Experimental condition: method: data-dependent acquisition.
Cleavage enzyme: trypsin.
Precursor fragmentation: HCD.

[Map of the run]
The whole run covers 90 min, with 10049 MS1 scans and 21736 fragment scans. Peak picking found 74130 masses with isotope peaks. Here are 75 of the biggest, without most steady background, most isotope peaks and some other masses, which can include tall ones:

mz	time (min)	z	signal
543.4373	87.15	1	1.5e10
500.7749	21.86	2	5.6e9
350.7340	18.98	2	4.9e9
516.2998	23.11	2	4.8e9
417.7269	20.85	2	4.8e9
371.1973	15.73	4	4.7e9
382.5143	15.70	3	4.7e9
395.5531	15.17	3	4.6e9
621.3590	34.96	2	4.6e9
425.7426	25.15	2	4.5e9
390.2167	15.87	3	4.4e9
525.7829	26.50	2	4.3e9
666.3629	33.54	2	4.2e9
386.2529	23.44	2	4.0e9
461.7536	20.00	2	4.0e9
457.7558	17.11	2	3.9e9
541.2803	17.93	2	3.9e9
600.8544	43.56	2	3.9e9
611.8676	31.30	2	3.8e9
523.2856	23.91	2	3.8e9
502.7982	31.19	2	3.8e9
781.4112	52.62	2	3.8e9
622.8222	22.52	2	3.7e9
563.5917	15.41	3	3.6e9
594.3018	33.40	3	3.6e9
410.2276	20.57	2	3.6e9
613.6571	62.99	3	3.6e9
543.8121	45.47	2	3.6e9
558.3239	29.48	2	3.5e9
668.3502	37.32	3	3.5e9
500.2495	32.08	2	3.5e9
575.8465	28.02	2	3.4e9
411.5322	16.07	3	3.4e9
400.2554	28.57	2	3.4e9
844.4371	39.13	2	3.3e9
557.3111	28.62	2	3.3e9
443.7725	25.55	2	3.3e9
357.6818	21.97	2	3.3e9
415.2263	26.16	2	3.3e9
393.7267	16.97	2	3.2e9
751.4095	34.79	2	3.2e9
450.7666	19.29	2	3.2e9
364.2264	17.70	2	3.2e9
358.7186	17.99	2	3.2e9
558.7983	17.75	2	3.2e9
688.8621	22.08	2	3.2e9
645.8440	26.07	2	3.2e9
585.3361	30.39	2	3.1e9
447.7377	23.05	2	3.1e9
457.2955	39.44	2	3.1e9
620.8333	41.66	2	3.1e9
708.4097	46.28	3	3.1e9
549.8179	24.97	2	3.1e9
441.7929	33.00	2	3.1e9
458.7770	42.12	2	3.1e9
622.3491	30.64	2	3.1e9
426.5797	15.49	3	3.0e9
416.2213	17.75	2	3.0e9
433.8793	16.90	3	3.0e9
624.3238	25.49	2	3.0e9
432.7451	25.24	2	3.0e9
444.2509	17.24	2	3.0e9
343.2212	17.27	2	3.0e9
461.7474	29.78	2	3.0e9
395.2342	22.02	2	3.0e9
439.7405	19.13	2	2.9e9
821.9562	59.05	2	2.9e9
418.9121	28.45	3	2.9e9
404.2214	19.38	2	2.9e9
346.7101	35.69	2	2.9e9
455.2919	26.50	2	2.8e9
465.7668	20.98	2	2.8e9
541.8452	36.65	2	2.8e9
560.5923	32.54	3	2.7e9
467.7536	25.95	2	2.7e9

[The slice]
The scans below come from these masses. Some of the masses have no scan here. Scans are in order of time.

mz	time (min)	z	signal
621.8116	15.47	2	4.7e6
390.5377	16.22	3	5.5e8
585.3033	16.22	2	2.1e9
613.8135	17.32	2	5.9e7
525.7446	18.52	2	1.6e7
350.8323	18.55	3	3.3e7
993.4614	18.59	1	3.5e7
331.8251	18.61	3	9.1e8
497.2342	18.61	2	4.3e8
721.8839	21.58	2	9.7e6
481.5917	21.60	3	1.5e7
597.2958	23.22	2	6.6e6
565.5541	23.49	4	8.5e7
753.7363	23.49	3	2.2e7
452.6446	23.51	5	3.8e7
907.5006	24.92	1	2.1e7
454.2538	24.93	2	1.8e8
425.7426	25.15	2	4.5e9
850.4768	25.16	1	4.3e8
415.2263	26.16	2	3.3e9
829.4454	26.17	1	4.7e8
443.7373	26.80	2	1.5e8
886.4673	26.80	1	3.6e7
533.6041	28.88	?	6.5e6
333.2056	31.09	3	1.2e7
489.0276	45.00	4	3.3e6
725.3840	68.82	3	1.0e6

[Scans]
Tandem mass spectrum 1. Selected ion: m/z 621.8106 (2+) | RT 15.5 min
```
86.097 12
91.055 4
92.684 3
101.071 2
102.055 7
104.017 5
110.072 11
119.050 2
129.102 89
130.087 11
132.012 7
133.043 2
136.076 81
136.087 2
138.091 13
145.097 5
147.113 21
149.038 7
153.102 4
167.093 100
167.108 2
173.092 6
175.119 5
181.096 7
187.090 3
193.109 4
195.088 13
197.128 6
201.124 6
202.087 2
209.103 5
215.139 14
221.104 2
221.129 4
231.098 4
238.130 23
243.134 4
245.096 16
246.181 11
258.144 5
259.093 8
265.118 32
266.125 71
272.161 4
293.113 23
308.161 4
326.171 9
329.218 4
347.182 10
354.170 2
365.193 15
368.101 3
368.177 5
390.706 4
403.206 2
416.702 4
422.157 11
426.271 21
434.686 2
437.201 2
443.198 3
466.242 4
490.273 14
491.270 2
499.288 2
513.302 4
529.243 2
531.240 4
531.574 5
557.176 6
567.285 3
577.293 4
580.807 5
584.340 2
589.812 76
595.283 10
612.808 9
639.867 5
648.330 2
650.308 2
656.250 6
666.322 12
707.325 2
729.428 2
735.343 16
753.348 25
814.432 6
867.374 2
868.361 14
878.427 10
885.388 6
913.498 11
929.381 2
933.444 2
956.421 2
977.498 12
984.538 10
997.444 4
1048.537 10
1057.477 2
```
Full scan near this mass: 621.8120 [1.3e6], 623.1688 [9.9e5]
ID: H[Carbamidomethyl]AVTEASPM[Oxidation]VK
Chance of being right: 0.60
Competing matches: [Carbamidomethyl]-HAVTEASPM[Oxidation]VK (prob. 0.25)
What each peak is, assuming the first:
102.055: immonium E
110.072: immonium H
129.102: y1-H2O
130.087: y1-NH3
147.113: y1
167.093: a1
238.130: a2
246.181: y2
266.125: b2
272.161: internal-AVT
329.218: y3-CH4SO
347.182: b3-H2O
365.193: b3
368.177: b7-H2O++
416.702: b8-H2O++
426.271: y4-CH4SO
466.242: b4
490.273: y4
513.302: y5-CH4SO
567.285: a5
577.293: y5
584.340: y6-CH4SO
589.812: p-CH4SO++
595.283: b5
612.808: p-H2O++
648.330: y6
666.322: b6
735.343: b7-H2O
753.348: b7
814.432: y8-CH4SO
878.427: y8
913.498: y9-CH4SO
933.444: b9-CH4SO
977.498: y9
984.538: y10-CH4SO
997.444: b9
1048.537: y10

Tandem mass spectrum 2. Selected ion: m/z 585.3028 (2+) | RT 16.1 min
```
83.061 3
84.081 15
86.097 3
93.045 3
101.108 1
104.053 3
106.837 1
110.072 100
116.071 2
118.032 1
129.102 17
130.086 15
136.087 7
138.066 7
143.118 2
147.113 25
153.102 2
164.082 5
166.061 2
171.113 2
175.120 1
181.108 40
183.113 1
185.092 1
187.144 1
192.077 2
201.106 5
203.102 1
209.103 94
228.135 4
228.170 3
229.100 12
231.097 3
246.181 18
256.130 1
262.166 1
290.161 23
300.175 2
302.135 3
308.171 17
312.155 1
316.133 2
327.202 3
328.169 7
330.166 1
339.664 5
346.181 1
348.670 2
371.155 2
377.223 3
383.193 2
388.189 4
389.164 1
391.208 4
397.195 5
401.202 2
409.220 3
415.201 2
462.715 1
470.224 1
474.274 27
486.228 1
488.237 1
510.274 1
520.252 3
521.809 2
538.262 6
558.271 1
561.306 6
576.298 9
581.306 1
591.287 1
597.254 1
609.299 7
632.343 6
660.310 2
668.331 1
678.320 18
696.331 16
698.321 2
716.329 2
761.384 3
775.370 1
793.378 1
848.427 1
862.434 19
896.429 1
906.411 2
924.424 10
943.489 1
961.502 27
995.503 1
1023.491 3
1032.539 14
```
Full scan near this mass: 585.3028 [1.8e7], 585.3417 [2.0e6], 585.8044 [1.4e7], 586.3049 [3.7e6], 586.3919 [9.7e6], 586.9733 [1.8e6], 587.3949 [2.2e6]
ID: HAVTEASPMVK
Chance of being right: 0.99
Competing matches: -
What each peak is:
84.081: immonium K-NH3
101.108: immonium K
104.053: immonium M
110.072: immonium H
129.102: y1-H2O
130.086: y1-NH3
143.118: internal-AV-CO
147.113: y1
171.113: internal-AV
181.108: a2
185.092: internal-SP
201.106: internal-PM-CO
203.102: internal-TE-CO
209.103: b2
228.170: y2-H2O
229.100: internal-PM
231.097: internal-TE
246.181: y2
256.130: internal-ASP
290.161: b3-H2O
302.135: internal-TEA
308.171: b3
312.155: internal-VTE-H2O
316.133: internal-SPM
328.169: internal-PMV
330.166: internal-VTE
339.664: b7-H2O++
348.670: b7++
377.223: y3
388.189: b8-H2O++
389.164: internal-TEAS
391.208: b4-H2O
397.195: b8++
401.202: internal-AVTE
409.220: b4
415.201: internal-SPMV
462.715: b9++
474.274: y4
520.252: b5-H2O
538.262: b5
561.306: y5
576.298: p-H2O++
581.306: a6
591.287: b6-H2O
609.299: b6
632.343: y6
668.331: a7
678.320: b7-H2O
696.331: b7
761.384: y7
775.370: b8-H2O
793.378: b8
862.434: y8
896.429: a9
906.411: b9-H2O
924.424: b9
943.489: y9-H2O
961.502: y9
995.503: a10
1023.491: b10
1032.539: y10

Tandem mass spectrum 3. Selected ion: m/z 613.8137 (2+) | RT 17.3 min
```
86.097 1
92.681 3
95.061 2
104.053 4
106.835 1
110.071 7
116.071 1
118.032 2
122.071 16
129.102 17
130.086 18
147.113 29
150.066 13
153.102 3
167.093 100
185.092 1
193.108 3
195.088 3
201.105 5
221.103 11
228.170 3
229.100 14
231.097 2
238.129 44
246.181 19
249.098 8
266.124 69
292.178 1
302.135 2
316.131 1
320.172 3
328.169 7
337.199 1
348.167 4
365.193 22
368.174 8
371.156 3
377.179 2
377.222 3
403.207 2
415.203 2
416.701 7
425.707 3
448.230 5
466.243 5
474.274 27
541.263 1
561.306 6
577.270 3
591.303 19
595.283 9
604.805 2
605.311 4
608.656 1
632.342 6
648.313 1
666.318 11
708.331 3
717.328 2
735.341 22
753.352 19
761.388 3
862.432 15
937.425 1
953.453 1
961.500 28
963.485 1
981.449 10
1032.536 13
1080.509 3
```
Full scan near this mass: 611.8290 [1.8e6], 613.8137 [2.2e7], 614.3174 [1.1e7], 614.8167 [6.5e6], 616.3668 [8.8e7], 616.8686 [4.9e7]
Relative to scan 2, this peptide measures about 57.02 Da heavier. Recurring here: that scan's y3, y4, y5, y6, y7, y8, y9 and y10. Shifted by that mass: that scan's b2 to 266.124, b3 to 365.193, b4 to 466.243, b5 to 595.283, b6 to 666.318.
ID: H[Carbamidomethyl]AVTEASPMVK
Chance of being right: 0.55
Competing matches: [Carbamidomethyl]-HAVTEASPMVK (prob. 0.35)
What each peak is, assuming the first:
104.053: immonium M
110.071: immonium H
129.102: y1-H2O
130.086: y1-NH3
147.113: y1
167.093: a1
185.092: internal-SP
201.105: internal-PM-CO
228.170: y2-H2O
229.100: internal-PM
231.097: internal-TE
238.129: a2
246.181: y2
266.124: b2
302.135: internal-TEA
316.131: internal-SPM
328.169: internal-PMV
337.199: a3
365.193: b3
368.174: b7-H2O++
377.179: b7++
377.222: y3
415.203: internal-SPMV
416.701: b8-H2O++
425.707: b8++
448.230: b4-H2O
466.243: b4
474.274: y4
561.306: y5
577.270: b5-H2O
595.283: b5
604.805: p-H2O++
632.342: y6
648.313: b6-H2O
666.318: b6
735.341: b7-H2O
753.352: b7
761.388: y7
862.432: y8
953.453: a9
961.500: y9
981.449: b9
1032.536: y10
1080.509: b10

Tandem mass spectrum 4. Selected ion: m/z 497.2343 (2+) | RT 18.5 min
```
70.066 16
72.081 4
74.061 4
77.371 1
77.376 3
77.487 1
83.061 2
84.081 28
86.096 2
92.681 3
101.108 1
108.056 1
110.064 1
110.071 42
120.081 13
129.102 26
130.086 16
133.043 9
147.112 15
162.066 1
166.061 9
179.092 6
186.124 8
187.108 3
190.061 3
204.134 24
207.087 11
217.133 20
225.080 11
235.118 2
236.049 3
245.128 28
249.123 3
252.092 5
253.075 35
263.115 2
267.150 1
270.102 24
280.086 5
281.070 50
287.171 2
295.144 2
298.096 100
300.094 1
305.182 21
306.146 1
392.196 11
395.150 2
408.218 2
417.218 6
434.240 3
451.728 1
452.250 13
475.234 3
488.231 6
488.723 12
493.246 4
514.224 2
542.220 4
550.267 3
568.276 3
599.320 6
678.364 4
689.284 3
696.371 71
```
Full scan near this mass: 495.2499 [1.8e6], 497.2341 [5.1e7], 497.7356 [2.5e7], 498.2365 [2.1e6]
ID: C[Carbamidomethyl]HPFFTGK
Chance of being right: 0.99
Competing matches: -
What each peak is:
70.066: immonium P
74.061: immonium T
84.081: immonium K-NH3
101.108: immonium K
110.071: immonium H
120.081: immonium F
129.102: y1-H2O
130.086: y1-NH3
133.043: a1
147.112: y1
186.124: y2-H2O
187.108: y2-NH3
204.134: y2
217.133: internal-PF-CO
235.118: internal-HP
245.128: internal-PF
249.123: internal-FT
267.150: internal-FF-CO
270.102: a2
280.086: b2-H2O
287.171: y3-H2O
295.144: internal-FF
298.096: b2
305.182: y3
306.146: internal-FTG
392.196: internal-PFF
395.150: b3
417.218: y7++
434.240: y4-H2O
452.250: y4
488.231: p-H2O++
488.723: p-NH3++
493.246: internal-PFFT
514.224: a4
542.220: b4
550.267: internal-PFFTG
599.320: y5
678.364: y6-H2O
689.284: b5
696.371: y6

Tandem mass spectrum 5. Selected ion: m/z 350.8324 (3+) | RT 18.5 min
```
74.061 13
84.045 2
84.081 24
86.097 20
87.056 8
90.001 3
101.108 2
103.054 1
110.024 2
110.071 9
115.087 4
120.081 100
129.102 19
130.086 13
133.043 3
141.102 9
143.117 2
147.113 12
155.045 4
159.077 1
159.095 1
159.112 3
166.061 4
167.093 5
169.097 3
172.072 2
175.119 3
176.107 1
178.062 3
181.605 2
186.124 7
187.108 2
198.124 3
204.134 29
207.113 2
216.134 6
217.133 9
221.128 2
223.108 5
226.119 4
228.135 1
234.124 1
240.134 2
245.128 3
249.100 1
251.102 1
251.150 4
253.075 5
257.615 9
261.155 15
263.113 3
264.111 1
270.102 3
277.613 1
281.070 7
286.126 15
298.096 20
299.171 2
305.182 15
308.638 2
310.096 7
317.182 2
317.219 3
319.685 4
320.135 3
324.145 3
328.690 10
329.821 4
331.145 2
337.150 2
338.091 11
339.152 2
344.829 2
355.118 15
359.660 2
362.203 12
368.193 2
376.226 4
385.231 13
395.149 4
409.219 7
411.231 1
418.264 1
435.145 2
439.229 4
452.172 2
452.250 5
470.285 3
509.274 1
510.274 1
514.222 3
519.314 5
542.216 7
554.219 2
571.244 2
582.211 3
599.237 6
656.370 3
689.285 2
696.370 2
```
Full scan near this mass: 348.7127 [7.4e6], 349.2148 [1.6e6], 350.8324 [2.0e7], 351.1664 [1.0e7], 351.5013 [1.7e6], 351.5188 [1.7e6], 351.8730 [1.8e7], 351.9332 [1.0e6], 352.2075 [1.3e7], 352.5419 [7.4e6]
ID: [Carbamidomethyl]-C[Carbamidomethyl]HPFFTGK
Chance of being right: 0.45
Competing matches: C[Carbamidomethyl]H[Carbamidomethyl]PFFTGK (prob. 0.25)
What each peak is, assuming the first:
74.061: y1++
84.081: immonium K-NH3
101.108: immonium K
110.071: immonium H
120.081: immonium F
129.102: y1-H2O
130.086: y1-NH3
133.043: immonium C(cam)
147.113: y1
178.062: b2++
186.124: y2-H2O
187.108: y2-NH3
204.134: y2
305.182: y3
344.829: p-H2O+++
355.118: b2
452.172: b3
452.250: y4
571.244: a4
599.237: b4
696.370: y6

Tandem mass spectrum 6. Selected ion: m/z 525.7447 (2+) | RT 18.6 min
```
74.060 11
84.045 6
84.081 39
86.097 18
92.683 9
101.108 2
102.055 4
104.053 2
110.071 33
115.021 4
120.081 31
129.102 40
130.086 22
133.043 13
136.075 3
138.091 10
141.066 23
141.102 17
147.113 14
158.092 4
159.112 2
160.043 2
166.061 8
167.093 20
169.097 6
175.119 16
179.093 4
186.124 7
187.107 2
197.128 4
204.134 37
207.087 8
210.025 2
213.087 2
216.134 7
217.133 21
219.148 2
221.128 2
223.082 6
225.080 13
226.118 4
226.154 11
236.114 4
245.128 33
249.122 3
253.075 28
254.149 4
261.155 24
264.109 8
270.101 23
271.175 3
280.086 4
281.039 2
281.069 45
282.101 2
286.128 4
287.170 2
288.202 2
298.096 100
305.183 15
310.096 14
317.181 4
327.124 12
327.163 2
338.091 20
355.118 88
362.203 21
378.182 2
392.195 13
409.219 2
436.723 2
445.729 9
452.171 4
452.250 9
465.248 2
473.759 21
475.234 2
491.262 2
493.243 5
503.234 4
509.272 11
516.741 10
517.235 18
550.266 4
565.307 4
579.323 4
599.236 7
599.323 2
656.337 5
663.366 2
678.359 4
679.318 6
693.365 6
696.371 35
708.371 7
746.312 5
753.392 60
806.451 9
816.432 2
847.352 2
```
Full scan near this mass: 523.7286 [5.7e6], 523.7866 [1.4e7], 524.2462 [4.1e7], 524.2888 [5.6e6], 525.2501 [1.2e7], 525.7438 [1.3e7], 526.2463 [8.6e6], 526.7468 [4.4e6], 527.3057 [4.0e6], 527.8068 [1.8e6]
Compared with scan 4, this peptide measures about 57.02 Da heavier. Shared peaks include that scan's y1, y2, y3, y4, y5 and y6. Shifted by that mass, divided by the ion's charge: that scan's b2 to 355.118, b3 to 452.171, b4 to 599.236, b5 to 746.312, y7++ to 445.729.
ID: C[Carbamidomethyl]H[Carbamidomethyl]PFFTGK
Chance of being right: 0.60
Competing matches: -
What each peak is:
74.060: immonium T
84.081: immonium K-NH3
101.108: immonium K
110.071: immonium H
120.081: immonium F
129.102: y1-H2O
130.086: y1-NH3
133.043: a1
147.113: y1
186.124: y2-H2O
187.107: y2-NH3
204.134: y2
287.170: y3-H2O
305.183: y3
327.124: a2
355.118: b2
392.195: internal-PFF
436.723: y7-H2O++
445.729: y7++
452.171: b3
452.250: y4
493.243: internal-PFFT
516.741: p-H2O++
517.235: p-NH3++
550.266: internal-PFFTG
599.236: b4
599.323: y5
678.359: y6-H2O
696.371: y6
746.312: b5
847.352: b6

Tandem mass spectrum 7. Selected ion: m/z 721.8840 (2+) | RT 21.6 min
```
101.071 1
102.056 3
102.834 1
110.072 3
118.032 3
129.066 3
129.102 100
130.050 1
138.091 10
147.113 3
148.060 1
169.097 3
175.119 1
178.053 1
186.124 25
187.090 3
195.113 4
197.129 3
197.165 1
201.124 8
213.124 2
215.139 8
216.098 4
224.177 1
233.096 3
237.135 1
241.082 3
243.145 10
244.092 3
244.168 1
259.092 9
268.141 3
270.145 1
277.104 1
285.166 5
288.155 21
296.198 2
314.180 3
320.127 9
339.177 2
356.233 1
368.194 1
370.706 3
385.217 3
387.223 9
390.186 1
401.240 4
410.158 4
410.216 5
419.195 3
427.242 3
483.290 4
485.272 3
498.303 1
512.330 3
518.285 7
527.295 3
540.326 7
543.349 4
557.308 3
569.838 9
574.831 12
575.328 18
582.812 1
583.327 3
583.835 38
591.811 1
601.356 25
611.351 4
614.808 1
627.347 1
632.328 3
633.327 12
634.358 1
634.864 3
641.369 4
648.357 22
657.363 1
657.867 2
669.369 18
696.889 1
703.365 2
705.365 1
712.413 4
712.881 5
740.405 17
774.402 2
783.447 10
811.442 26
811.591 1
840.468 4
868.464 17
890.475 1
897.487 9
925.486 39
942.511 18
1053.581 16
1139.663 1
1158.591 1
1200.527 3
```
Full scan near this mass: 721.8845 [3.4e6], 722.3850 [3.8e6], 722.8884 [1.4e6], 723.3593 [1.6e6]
ID: GARAAIEAAGGKIEE
Chance of being right: 0.99
Competing matches: -
What each peak is:
101.071: a2
102.056: immonium E
129.066: b2
130.050: y1-H2O
148.060: y1
186.124: internal-GK
243.145: internal-GGK
259.092: y2-H2O
268.141: b3-NH3
277.104: y2
285.166: b3
314.180: internal-AGGK
339.177: b4-NH3
370.706: b8++
390.186: y3
410.216: b5-NH3
427.242: b5
512.330: a6
518.285: y4
527.295: b12++
540.326: b6
574.831: b13-H2O++
575.328: b13-NH3++
583.835: b13++
632.328: y6
648.357: b14++
669.369: b7
703.365: y7
712.413: a8
712.881: p-H2O++
740.405: b8
774.402: y8
783.447: a9
811.442: b9
840.468: a10
868.464: b10
897.487: a11
925.486: b11
1053.581: b12
1158.591: y12

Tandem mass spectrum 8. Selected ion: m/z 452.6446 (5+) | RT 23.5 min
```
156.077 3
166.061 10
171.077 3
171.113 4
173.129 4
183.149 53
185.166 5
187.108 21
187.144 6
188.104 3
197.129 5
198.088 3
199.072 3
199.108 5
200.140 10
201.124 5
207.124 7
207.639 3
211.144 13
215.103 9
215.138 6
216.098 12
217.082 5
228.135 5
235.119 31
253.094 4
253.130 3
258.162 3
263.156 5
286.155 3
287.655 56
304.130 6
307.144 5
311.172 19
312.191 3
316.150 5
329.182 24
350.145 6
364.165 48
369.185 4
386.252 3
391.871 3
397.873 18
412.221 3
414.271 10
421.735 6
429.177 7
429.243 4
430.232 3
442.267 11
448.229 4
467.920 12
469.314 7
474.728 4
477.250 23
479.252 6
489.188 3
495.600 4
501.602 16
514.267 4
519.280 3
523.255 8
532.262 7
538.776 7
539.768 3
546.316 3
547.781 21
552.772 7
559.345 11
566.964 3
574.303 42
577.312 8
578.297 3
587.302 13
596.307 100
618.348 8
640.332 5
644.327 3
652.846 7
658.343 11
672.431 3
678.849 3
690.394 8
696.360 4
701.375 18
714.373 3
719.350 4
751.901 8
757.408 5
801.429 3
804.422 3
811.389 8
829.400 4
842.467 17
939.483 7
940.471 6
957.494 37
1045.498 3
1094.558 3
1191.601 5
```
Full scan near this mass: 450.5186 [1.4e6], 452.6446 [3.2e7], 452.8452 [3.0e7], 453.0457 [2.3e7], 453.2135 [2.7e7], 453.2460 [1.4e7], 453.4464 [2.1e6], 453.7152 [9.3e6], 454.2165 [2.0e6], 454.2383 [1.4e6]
ID: ITNITDVTPIPHN[Deamidated]GC[Carbamidomethyl]RPPKK
Chance of being right: 0.99
Competing matches: -
What each peak is:
187.144: a2
197.129: b2-H2O
215.138: b2
311.172: b3-H2O
312.191: internal-TPI
316.150: internal-TDV
329.182: b3
350.145: internal-PHN[Deamidated]
397.873: y10+++
414.271: a4
421.735: y7++
430.232: internal-TNIT
442.267: b4
467.920: y12+++
469.314: y4
479.252: y8++
489.188: internal-N[Deamidated]GC[Carbamidomethyl]R
501.602: y13+++
547.781: y9++
596.307: y10++
640.332: b6-H2O
652.846: y11++
658.343: b6
701.375: y12++
751.901: y13++
757.408: b7
801.429: y14++
842.467: y7
940.471: y8-NH3
957.494: y8
1094.558: y9
1191.601: y10

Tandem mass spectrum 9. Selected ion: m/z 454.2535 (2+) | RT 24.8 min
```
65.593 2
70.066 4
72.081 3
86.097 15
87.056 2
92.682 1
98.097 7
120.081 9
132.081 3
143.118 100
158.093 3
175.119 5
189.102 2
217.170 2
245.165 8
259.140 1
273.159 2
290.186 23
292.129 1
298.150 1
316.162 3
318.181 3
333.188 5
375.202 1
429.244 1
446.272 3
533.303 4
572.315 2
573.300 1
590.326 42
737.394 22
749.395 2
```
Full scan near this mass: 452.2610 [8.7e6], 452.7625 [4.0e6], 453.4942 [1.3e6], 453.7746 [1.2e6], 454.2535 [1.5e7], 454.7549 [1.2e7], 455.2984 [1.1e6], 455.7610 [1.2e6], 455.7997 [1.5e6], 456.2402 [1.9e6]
ID: [Carbamidomethyl]-LFGSIGTR
Chance of being right: 0.85
Competing matches: -
What each peak is:
86.097: immonium L/I
120.081: immonium F
143.118: a1
158.093: y1-NH3
175.119: y1
259.140: y2-NH3
290.186: a2
292.129: internal-FGS
316.162: y3-NH3
318.181: b2
333.188: y3
375.202: b3
429.244: y4-NH3
446.272: y4
533.303: y5
572.315: y6-H2O
573.300: y6-NH3
590.326: y6
737.394: y7

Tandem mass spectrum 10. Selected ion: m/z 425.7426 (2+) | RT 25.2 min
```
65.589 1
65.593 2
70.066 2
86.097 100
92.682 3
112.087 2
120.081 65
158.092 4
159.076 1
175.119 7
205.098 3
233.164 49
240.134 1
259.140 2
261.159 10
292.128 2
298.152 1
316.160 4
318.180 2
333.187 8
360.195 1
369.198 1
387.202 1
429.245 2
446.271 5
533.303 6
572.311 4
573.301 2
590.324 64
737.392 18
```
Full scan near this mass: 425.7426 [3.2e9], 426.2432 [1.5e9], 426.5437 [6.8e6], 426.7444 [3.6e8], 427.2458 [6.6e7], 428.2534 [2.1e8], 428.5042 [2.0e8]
Relative to scan 9, the neutral mass is about 57.02 Da lighter. The peaks in common include that scan's y1, y3, y4, y5, y6 and y7. Moved by the same mass: scan 9's b2 to 261.159, b3 to 318.180.
ID: LFGSIGTR
Chance of being right: 0.99
Competing matches: -
What each peak is:
86.097: immonium L/I
112.087: immonium R-NH3
120.081: immonium F
158.092: y1-NH3
159.076: internal-GT
175.119: y1
205.098: internal-FG
233.164: a2
259.140: y2-NH3
261.159: b2
292.128: internal-FGS
316.160: y3-NH3
318.180: b3
333.187: y3
360.195: y7-H2O++
369.198: y7++
387.202: b4-H2O
429.245: y4-NH3
446.271: y4
533.303: y5
572.311: y6-H2O
573.301: y6-NH3
590.324: y6
737.392: y7

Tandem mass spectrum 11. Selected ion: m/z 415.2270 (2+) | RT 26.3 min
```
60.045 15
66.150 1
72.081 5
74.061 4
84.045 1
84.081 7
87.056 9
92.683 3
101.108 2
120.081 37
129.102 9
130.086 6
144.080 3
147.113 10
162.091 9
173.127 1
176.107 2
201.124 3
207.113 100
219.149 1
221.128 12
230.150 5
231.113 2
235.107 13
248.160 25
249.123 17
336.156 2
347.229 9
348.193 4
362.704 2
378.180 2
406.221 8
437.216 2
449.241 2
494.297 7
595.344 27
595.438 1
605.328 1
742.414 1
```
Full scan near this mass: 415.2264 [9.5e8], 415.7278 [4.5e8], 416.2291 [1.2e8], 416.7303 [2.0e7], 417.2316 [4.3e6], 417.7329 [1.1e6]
ID: SFTFVTK
Chance of being right: 0.99
Competing matches: -
What each peak is:
60.045: a1
72.081: immonium V
74.061: immonium T
84.081: immonium K-NH3
101.108: immonium K
120.081: immonium F
129.102: y1-H2O
130.086: y1-NH3
147.113: y1
173.127: internal-VT-CO
201.124: internal-VT
207.113: a2
221.128: internal-FT-CO
230.150: y2-H2O
231.113: internal-FT-H2O
235.107: b2
248.160: y2
249.123: internal-FT
336.156: b3
347.229: y3
348.193: internal-TFV
362.704: y6-H2O++
406.221: p-H2O++
449.241: internal-TFVT
494.297: y4
595.344: y5
742.414: y6

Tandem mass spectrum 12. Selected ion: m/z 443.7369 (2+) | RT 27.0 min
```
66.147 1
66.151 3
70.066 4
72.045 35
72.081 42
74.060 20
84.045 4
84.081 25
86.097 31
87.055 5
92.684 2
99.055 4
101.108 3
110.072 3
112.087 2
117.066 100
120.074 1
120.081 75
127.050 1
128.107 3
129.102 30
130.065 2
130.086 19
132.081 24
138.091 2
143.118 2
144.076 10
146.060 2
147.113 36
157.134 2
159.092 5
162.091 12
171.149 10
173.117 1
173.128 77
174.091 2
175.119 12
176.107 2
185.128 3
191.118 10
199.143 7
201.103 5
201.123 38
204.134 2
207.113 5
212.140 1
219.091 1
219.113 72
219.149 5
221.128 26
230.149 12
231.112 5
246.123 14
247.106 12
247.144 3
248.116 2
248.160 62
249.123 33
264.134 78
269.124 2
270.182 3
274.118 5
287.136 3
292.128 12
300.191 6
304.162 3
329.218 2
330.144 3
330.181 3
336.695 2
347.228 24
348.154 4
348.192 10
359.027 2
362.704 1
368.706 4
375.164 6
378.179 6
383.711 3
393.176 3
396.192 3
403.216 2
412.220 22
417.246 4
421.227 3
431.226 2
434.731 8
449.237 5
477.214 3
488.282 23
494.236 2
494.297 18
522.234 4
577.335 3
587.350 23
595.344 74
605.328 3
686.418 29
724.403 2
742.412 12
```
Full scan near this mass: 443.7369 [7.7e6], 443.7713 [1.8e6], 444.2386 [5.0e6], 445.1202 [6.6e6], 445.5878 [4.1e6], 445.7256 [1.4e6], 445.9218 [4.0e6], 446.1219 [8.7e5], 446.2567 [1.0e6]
Compared with scan 11, the neutral mass is about 57.02 Da heavier. Shared peaks include scan 11's y1, y2, y3, y4, y5 and y6. Shifted by that mass: scan 11's b2 to 292.128, b3 to 393.176.
ID: [Carbamidomethyl]-SFTFVTK
Chance of being right: 0.85
Competing matches: -
What each peak is:
72.081: immonium V
74.060: immonium T
84.081: immonium K-NH3
101.108: immonium K
117.066: a1
120.081: immonium F
129.102: y1-H2O
130.086: y1-NH3
147.113: y1
173.128: internal-VT-CO
201.123: internal-VT
219.149: internal-FV-CO
221.128: internal-FT-CO
230.149: y2-H2O
231.112: internal-FT-H2O
247.144: internal-FV
248.160: y2
249.123: internal-FT
264.134: a2
274.118: b2-H2O
292.128: b2
329.218: y3-H2O
330.181: internal-TFV-H2O
347.228: y3
348.192: internal-TFV
362.704: y6-H2O++
375.164: b3-H2O
378.179: internal-FTF-H2O
393.176: b3
396.192: internal-FTF
434.731: p-H2O++
449.237: internal-TFVT
494.297: y4
522.234: b4-H2O
577.335: y5-H2O
595.344: y5
724.403: y6-H2O
742.412: y6

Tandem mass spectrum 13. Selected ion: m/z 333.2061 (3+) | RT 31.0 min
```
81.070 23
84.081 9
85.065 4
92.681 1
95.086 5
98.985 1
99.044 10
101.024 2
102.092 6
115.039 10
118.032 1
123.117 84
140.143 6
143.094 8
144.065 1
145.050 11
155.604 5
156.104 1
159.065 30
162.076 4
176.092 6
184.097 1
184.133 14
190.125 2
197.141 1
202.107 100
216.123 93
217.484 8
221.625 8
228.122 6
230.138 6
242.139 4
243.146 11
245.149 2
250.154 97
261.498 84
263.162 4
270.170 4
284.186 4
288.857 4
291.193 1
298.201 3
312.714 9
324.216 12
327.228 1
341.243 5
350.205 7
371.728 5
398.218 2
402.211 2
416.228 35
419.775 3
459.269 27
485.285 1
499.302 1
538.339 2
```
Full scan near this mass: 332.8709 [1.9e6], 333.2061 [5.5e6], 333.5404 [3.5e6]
ID: SRAALPARR
Chance of being right: 0.35
Competing matches: -
What each peak is:
250.154: b5++
499.302: b5

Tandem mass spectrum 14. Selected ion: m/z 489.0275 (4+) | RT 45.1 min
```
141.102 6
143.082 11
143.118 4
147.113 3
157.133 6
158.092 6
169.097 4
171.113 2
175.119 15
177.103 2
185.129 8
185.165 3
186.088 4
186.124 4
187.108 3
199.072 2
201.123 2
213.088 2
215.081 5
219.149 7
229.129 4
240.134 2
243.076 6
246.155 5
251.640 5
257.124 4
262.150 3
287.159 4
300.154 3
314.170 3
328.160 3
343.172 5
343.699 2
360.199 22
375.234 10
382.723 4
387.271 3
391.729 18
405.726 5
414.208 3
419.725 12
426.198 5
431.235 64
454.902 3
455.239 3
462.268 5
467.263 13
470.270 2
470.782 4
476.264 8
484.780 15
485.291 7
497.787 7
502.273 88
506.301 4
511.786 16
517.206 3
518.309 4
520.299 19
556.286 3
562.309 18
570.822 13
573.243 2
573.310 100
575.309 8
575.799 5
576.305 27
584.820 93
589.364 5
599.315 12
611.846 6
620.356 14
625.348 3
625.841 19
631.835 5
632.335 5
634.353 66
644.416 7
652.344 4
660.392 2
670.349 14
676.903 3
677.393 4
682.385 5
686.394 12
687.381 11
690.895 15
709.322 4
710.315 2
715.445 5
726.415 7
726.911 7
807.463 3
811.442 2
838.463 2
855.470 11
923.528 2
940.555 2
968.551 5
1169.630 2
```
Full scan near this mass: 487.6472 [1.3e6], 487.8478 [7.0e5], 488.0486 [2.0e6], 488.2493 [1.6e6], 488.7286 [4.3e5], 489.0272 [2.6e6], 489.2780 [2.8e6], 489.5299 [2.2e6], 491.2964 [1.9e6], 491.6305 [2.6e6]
ID: RAELEAK[Carbamidomethyl]LAEVLAAANAR
Chance of being right: 0.90
Competing matches: -
What each peak is:
143.082: internal-AA
157.133: internal-LA-CO
158.092: y1-NH3
175.119: y1
185.129: internal-LA
186.088: internal-AN
229.129: y2-NH3
246.155: y2
251.640: y5++
257.124: internal-AAN
287.159: y6++
300.154: internal-AEV
314.170: internal-AEL
328.160: internal-AAAN
343.172: y3-NH3
343.699: y7++
360.199: y3
414.208: y4-NH3
419.725: b7-NH3++
431.235: y4
470.270: b4
476.264: b8-NH3++
484.780: b8++
502.273: y5
511.786: b9-NH3++
520.299: b9++
556.286: y6-NH3
573.310: y6
576.305: b10-NH3++
584.820: b10++
599.315: b5
625.348: b11-H2O++
625.841: b11-NH3++
634.353: b11++
652.344: b6-H2O
670.349: b6
682.385: b12-NH3++
686.394: y7
690.895: b12++
726.415: b13++
726.911: b13++ 13C
855.470: b7
940.555: a8
968.551: b8

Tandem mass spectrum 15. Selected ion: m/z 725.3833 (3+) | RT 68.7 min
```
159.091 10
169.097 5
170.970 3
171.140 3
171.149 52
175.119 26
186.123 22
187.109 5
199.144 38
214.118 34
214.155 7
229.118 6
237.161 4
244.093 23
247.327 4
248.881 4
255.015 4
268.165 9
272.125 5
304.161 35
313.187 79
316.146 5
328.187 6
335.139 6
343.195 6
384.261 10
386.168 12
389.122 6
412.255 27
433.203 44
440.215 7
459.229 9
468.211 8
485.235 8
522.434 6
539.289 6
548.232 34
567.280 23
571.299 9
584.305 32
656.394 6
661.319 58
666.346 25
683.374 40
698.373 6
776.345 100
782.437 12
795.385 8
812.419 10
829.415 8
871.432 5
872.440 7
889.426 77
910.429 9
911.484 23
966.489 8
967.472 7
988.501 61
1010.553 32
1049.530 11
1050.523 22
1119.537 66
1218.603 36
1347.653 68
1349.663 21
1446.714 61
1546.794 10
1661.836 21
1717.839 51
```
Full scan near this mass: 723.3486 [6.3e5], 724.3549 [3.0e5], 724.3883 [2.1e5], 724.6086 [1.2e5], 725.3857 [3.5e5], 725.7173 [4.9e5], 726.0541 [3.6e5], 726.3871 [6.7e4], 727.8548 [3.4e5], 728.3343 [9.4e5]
ID: VVTVNDVVEVMVLDIDEER as its M+1 isotope
Chance of being right: 0.85
Competing matches: VVTVN[Deamidated]DVVEVMVLDIDEER (prob. 0.05)
What each peak is, assuming the first:
171.149: a2
175.119: y1
186.123: internal-VN-CO
199.144: b2
214.118: internal-VN
229.118: internal-VE
304.161: y2
328.187: internal-VVE
433.203: y3
459.229: internal-VEVM
548.232: y4
661.319: y5
776.345: y6
889.426: y7
988.501: y8
1119.537: y9
1218.603: y10
1347.653: y11
1446.714: y12

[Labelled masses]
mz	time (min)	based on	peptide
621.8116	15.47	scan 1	H[Carbamidomethyl]AVTEASPM[Oxidation]VK (site uncertain)
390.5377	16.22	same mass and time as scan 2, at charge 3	HAVTEASPMVK
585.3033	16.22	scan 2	HAVTEASPMVK
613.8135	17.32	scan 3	H[Carbamidomethyl]AVTEASPMVK (site uncertain)
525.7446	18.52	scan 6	C[Carbamidomethyl]H[Carbamidomethyl]PFFTGK (uncertain)
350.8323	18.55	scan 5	[Carbamidomethyl]-C[Carbamidomethyl]HPFFTGK (only a guess)
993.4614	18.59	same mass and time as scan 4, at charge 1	C[Carbamidomethyl]HPFFTGK
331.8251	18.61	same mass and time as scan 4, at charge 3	C[Carbamidomethyl]HPFFTGK
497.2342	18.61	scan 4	C[Carbamidomethyl]HPFFTGK
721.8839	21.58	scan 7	GARAAIEAAGGKIEE
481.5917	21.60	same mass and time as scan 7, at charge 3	GARAAIEAAGGKIEE
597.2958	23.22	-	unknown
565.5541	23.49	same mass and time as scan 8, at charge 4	ITNITDVTPIPHN[Deamidated]GC[Carbamidomethyl]RPPKK
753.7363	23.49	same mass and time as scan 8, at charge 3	ITNITDVTPIPHN[Deamidated]GC[Carbamidomethyl]RPPKK
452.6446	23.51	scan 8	ITNITDVTPIPHN[Deamidated]GC[Carbamidomethyl]RPPKK
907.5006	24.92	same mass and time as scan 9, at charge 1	[Carbamidomethyl]-LFGSIGTR
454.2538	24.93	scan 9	[Carbamidomethyl]-LFGSIGTR
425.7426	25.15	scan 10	LFGSIGTR
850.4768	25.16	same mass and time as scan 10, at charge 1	LFGSIGTR
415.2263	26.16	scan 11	SFTFVTK
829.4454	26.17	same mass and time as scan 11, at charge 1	SFTFVTK
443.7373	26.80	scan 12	[Carbamidomethyl]-SFTFVTK
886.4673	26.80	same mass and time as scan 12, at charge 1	[Carbamidomethyl]-SFTFVTK
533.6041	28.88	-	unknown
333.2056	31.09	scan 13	SRAALPARR (only a guess)
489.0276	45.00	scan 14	RAELEAK[Carbamidomethyl]LAEVLAAANAR
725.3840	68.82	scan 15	VVTVNDVVEVMVLDIDEER as its M+1 isotope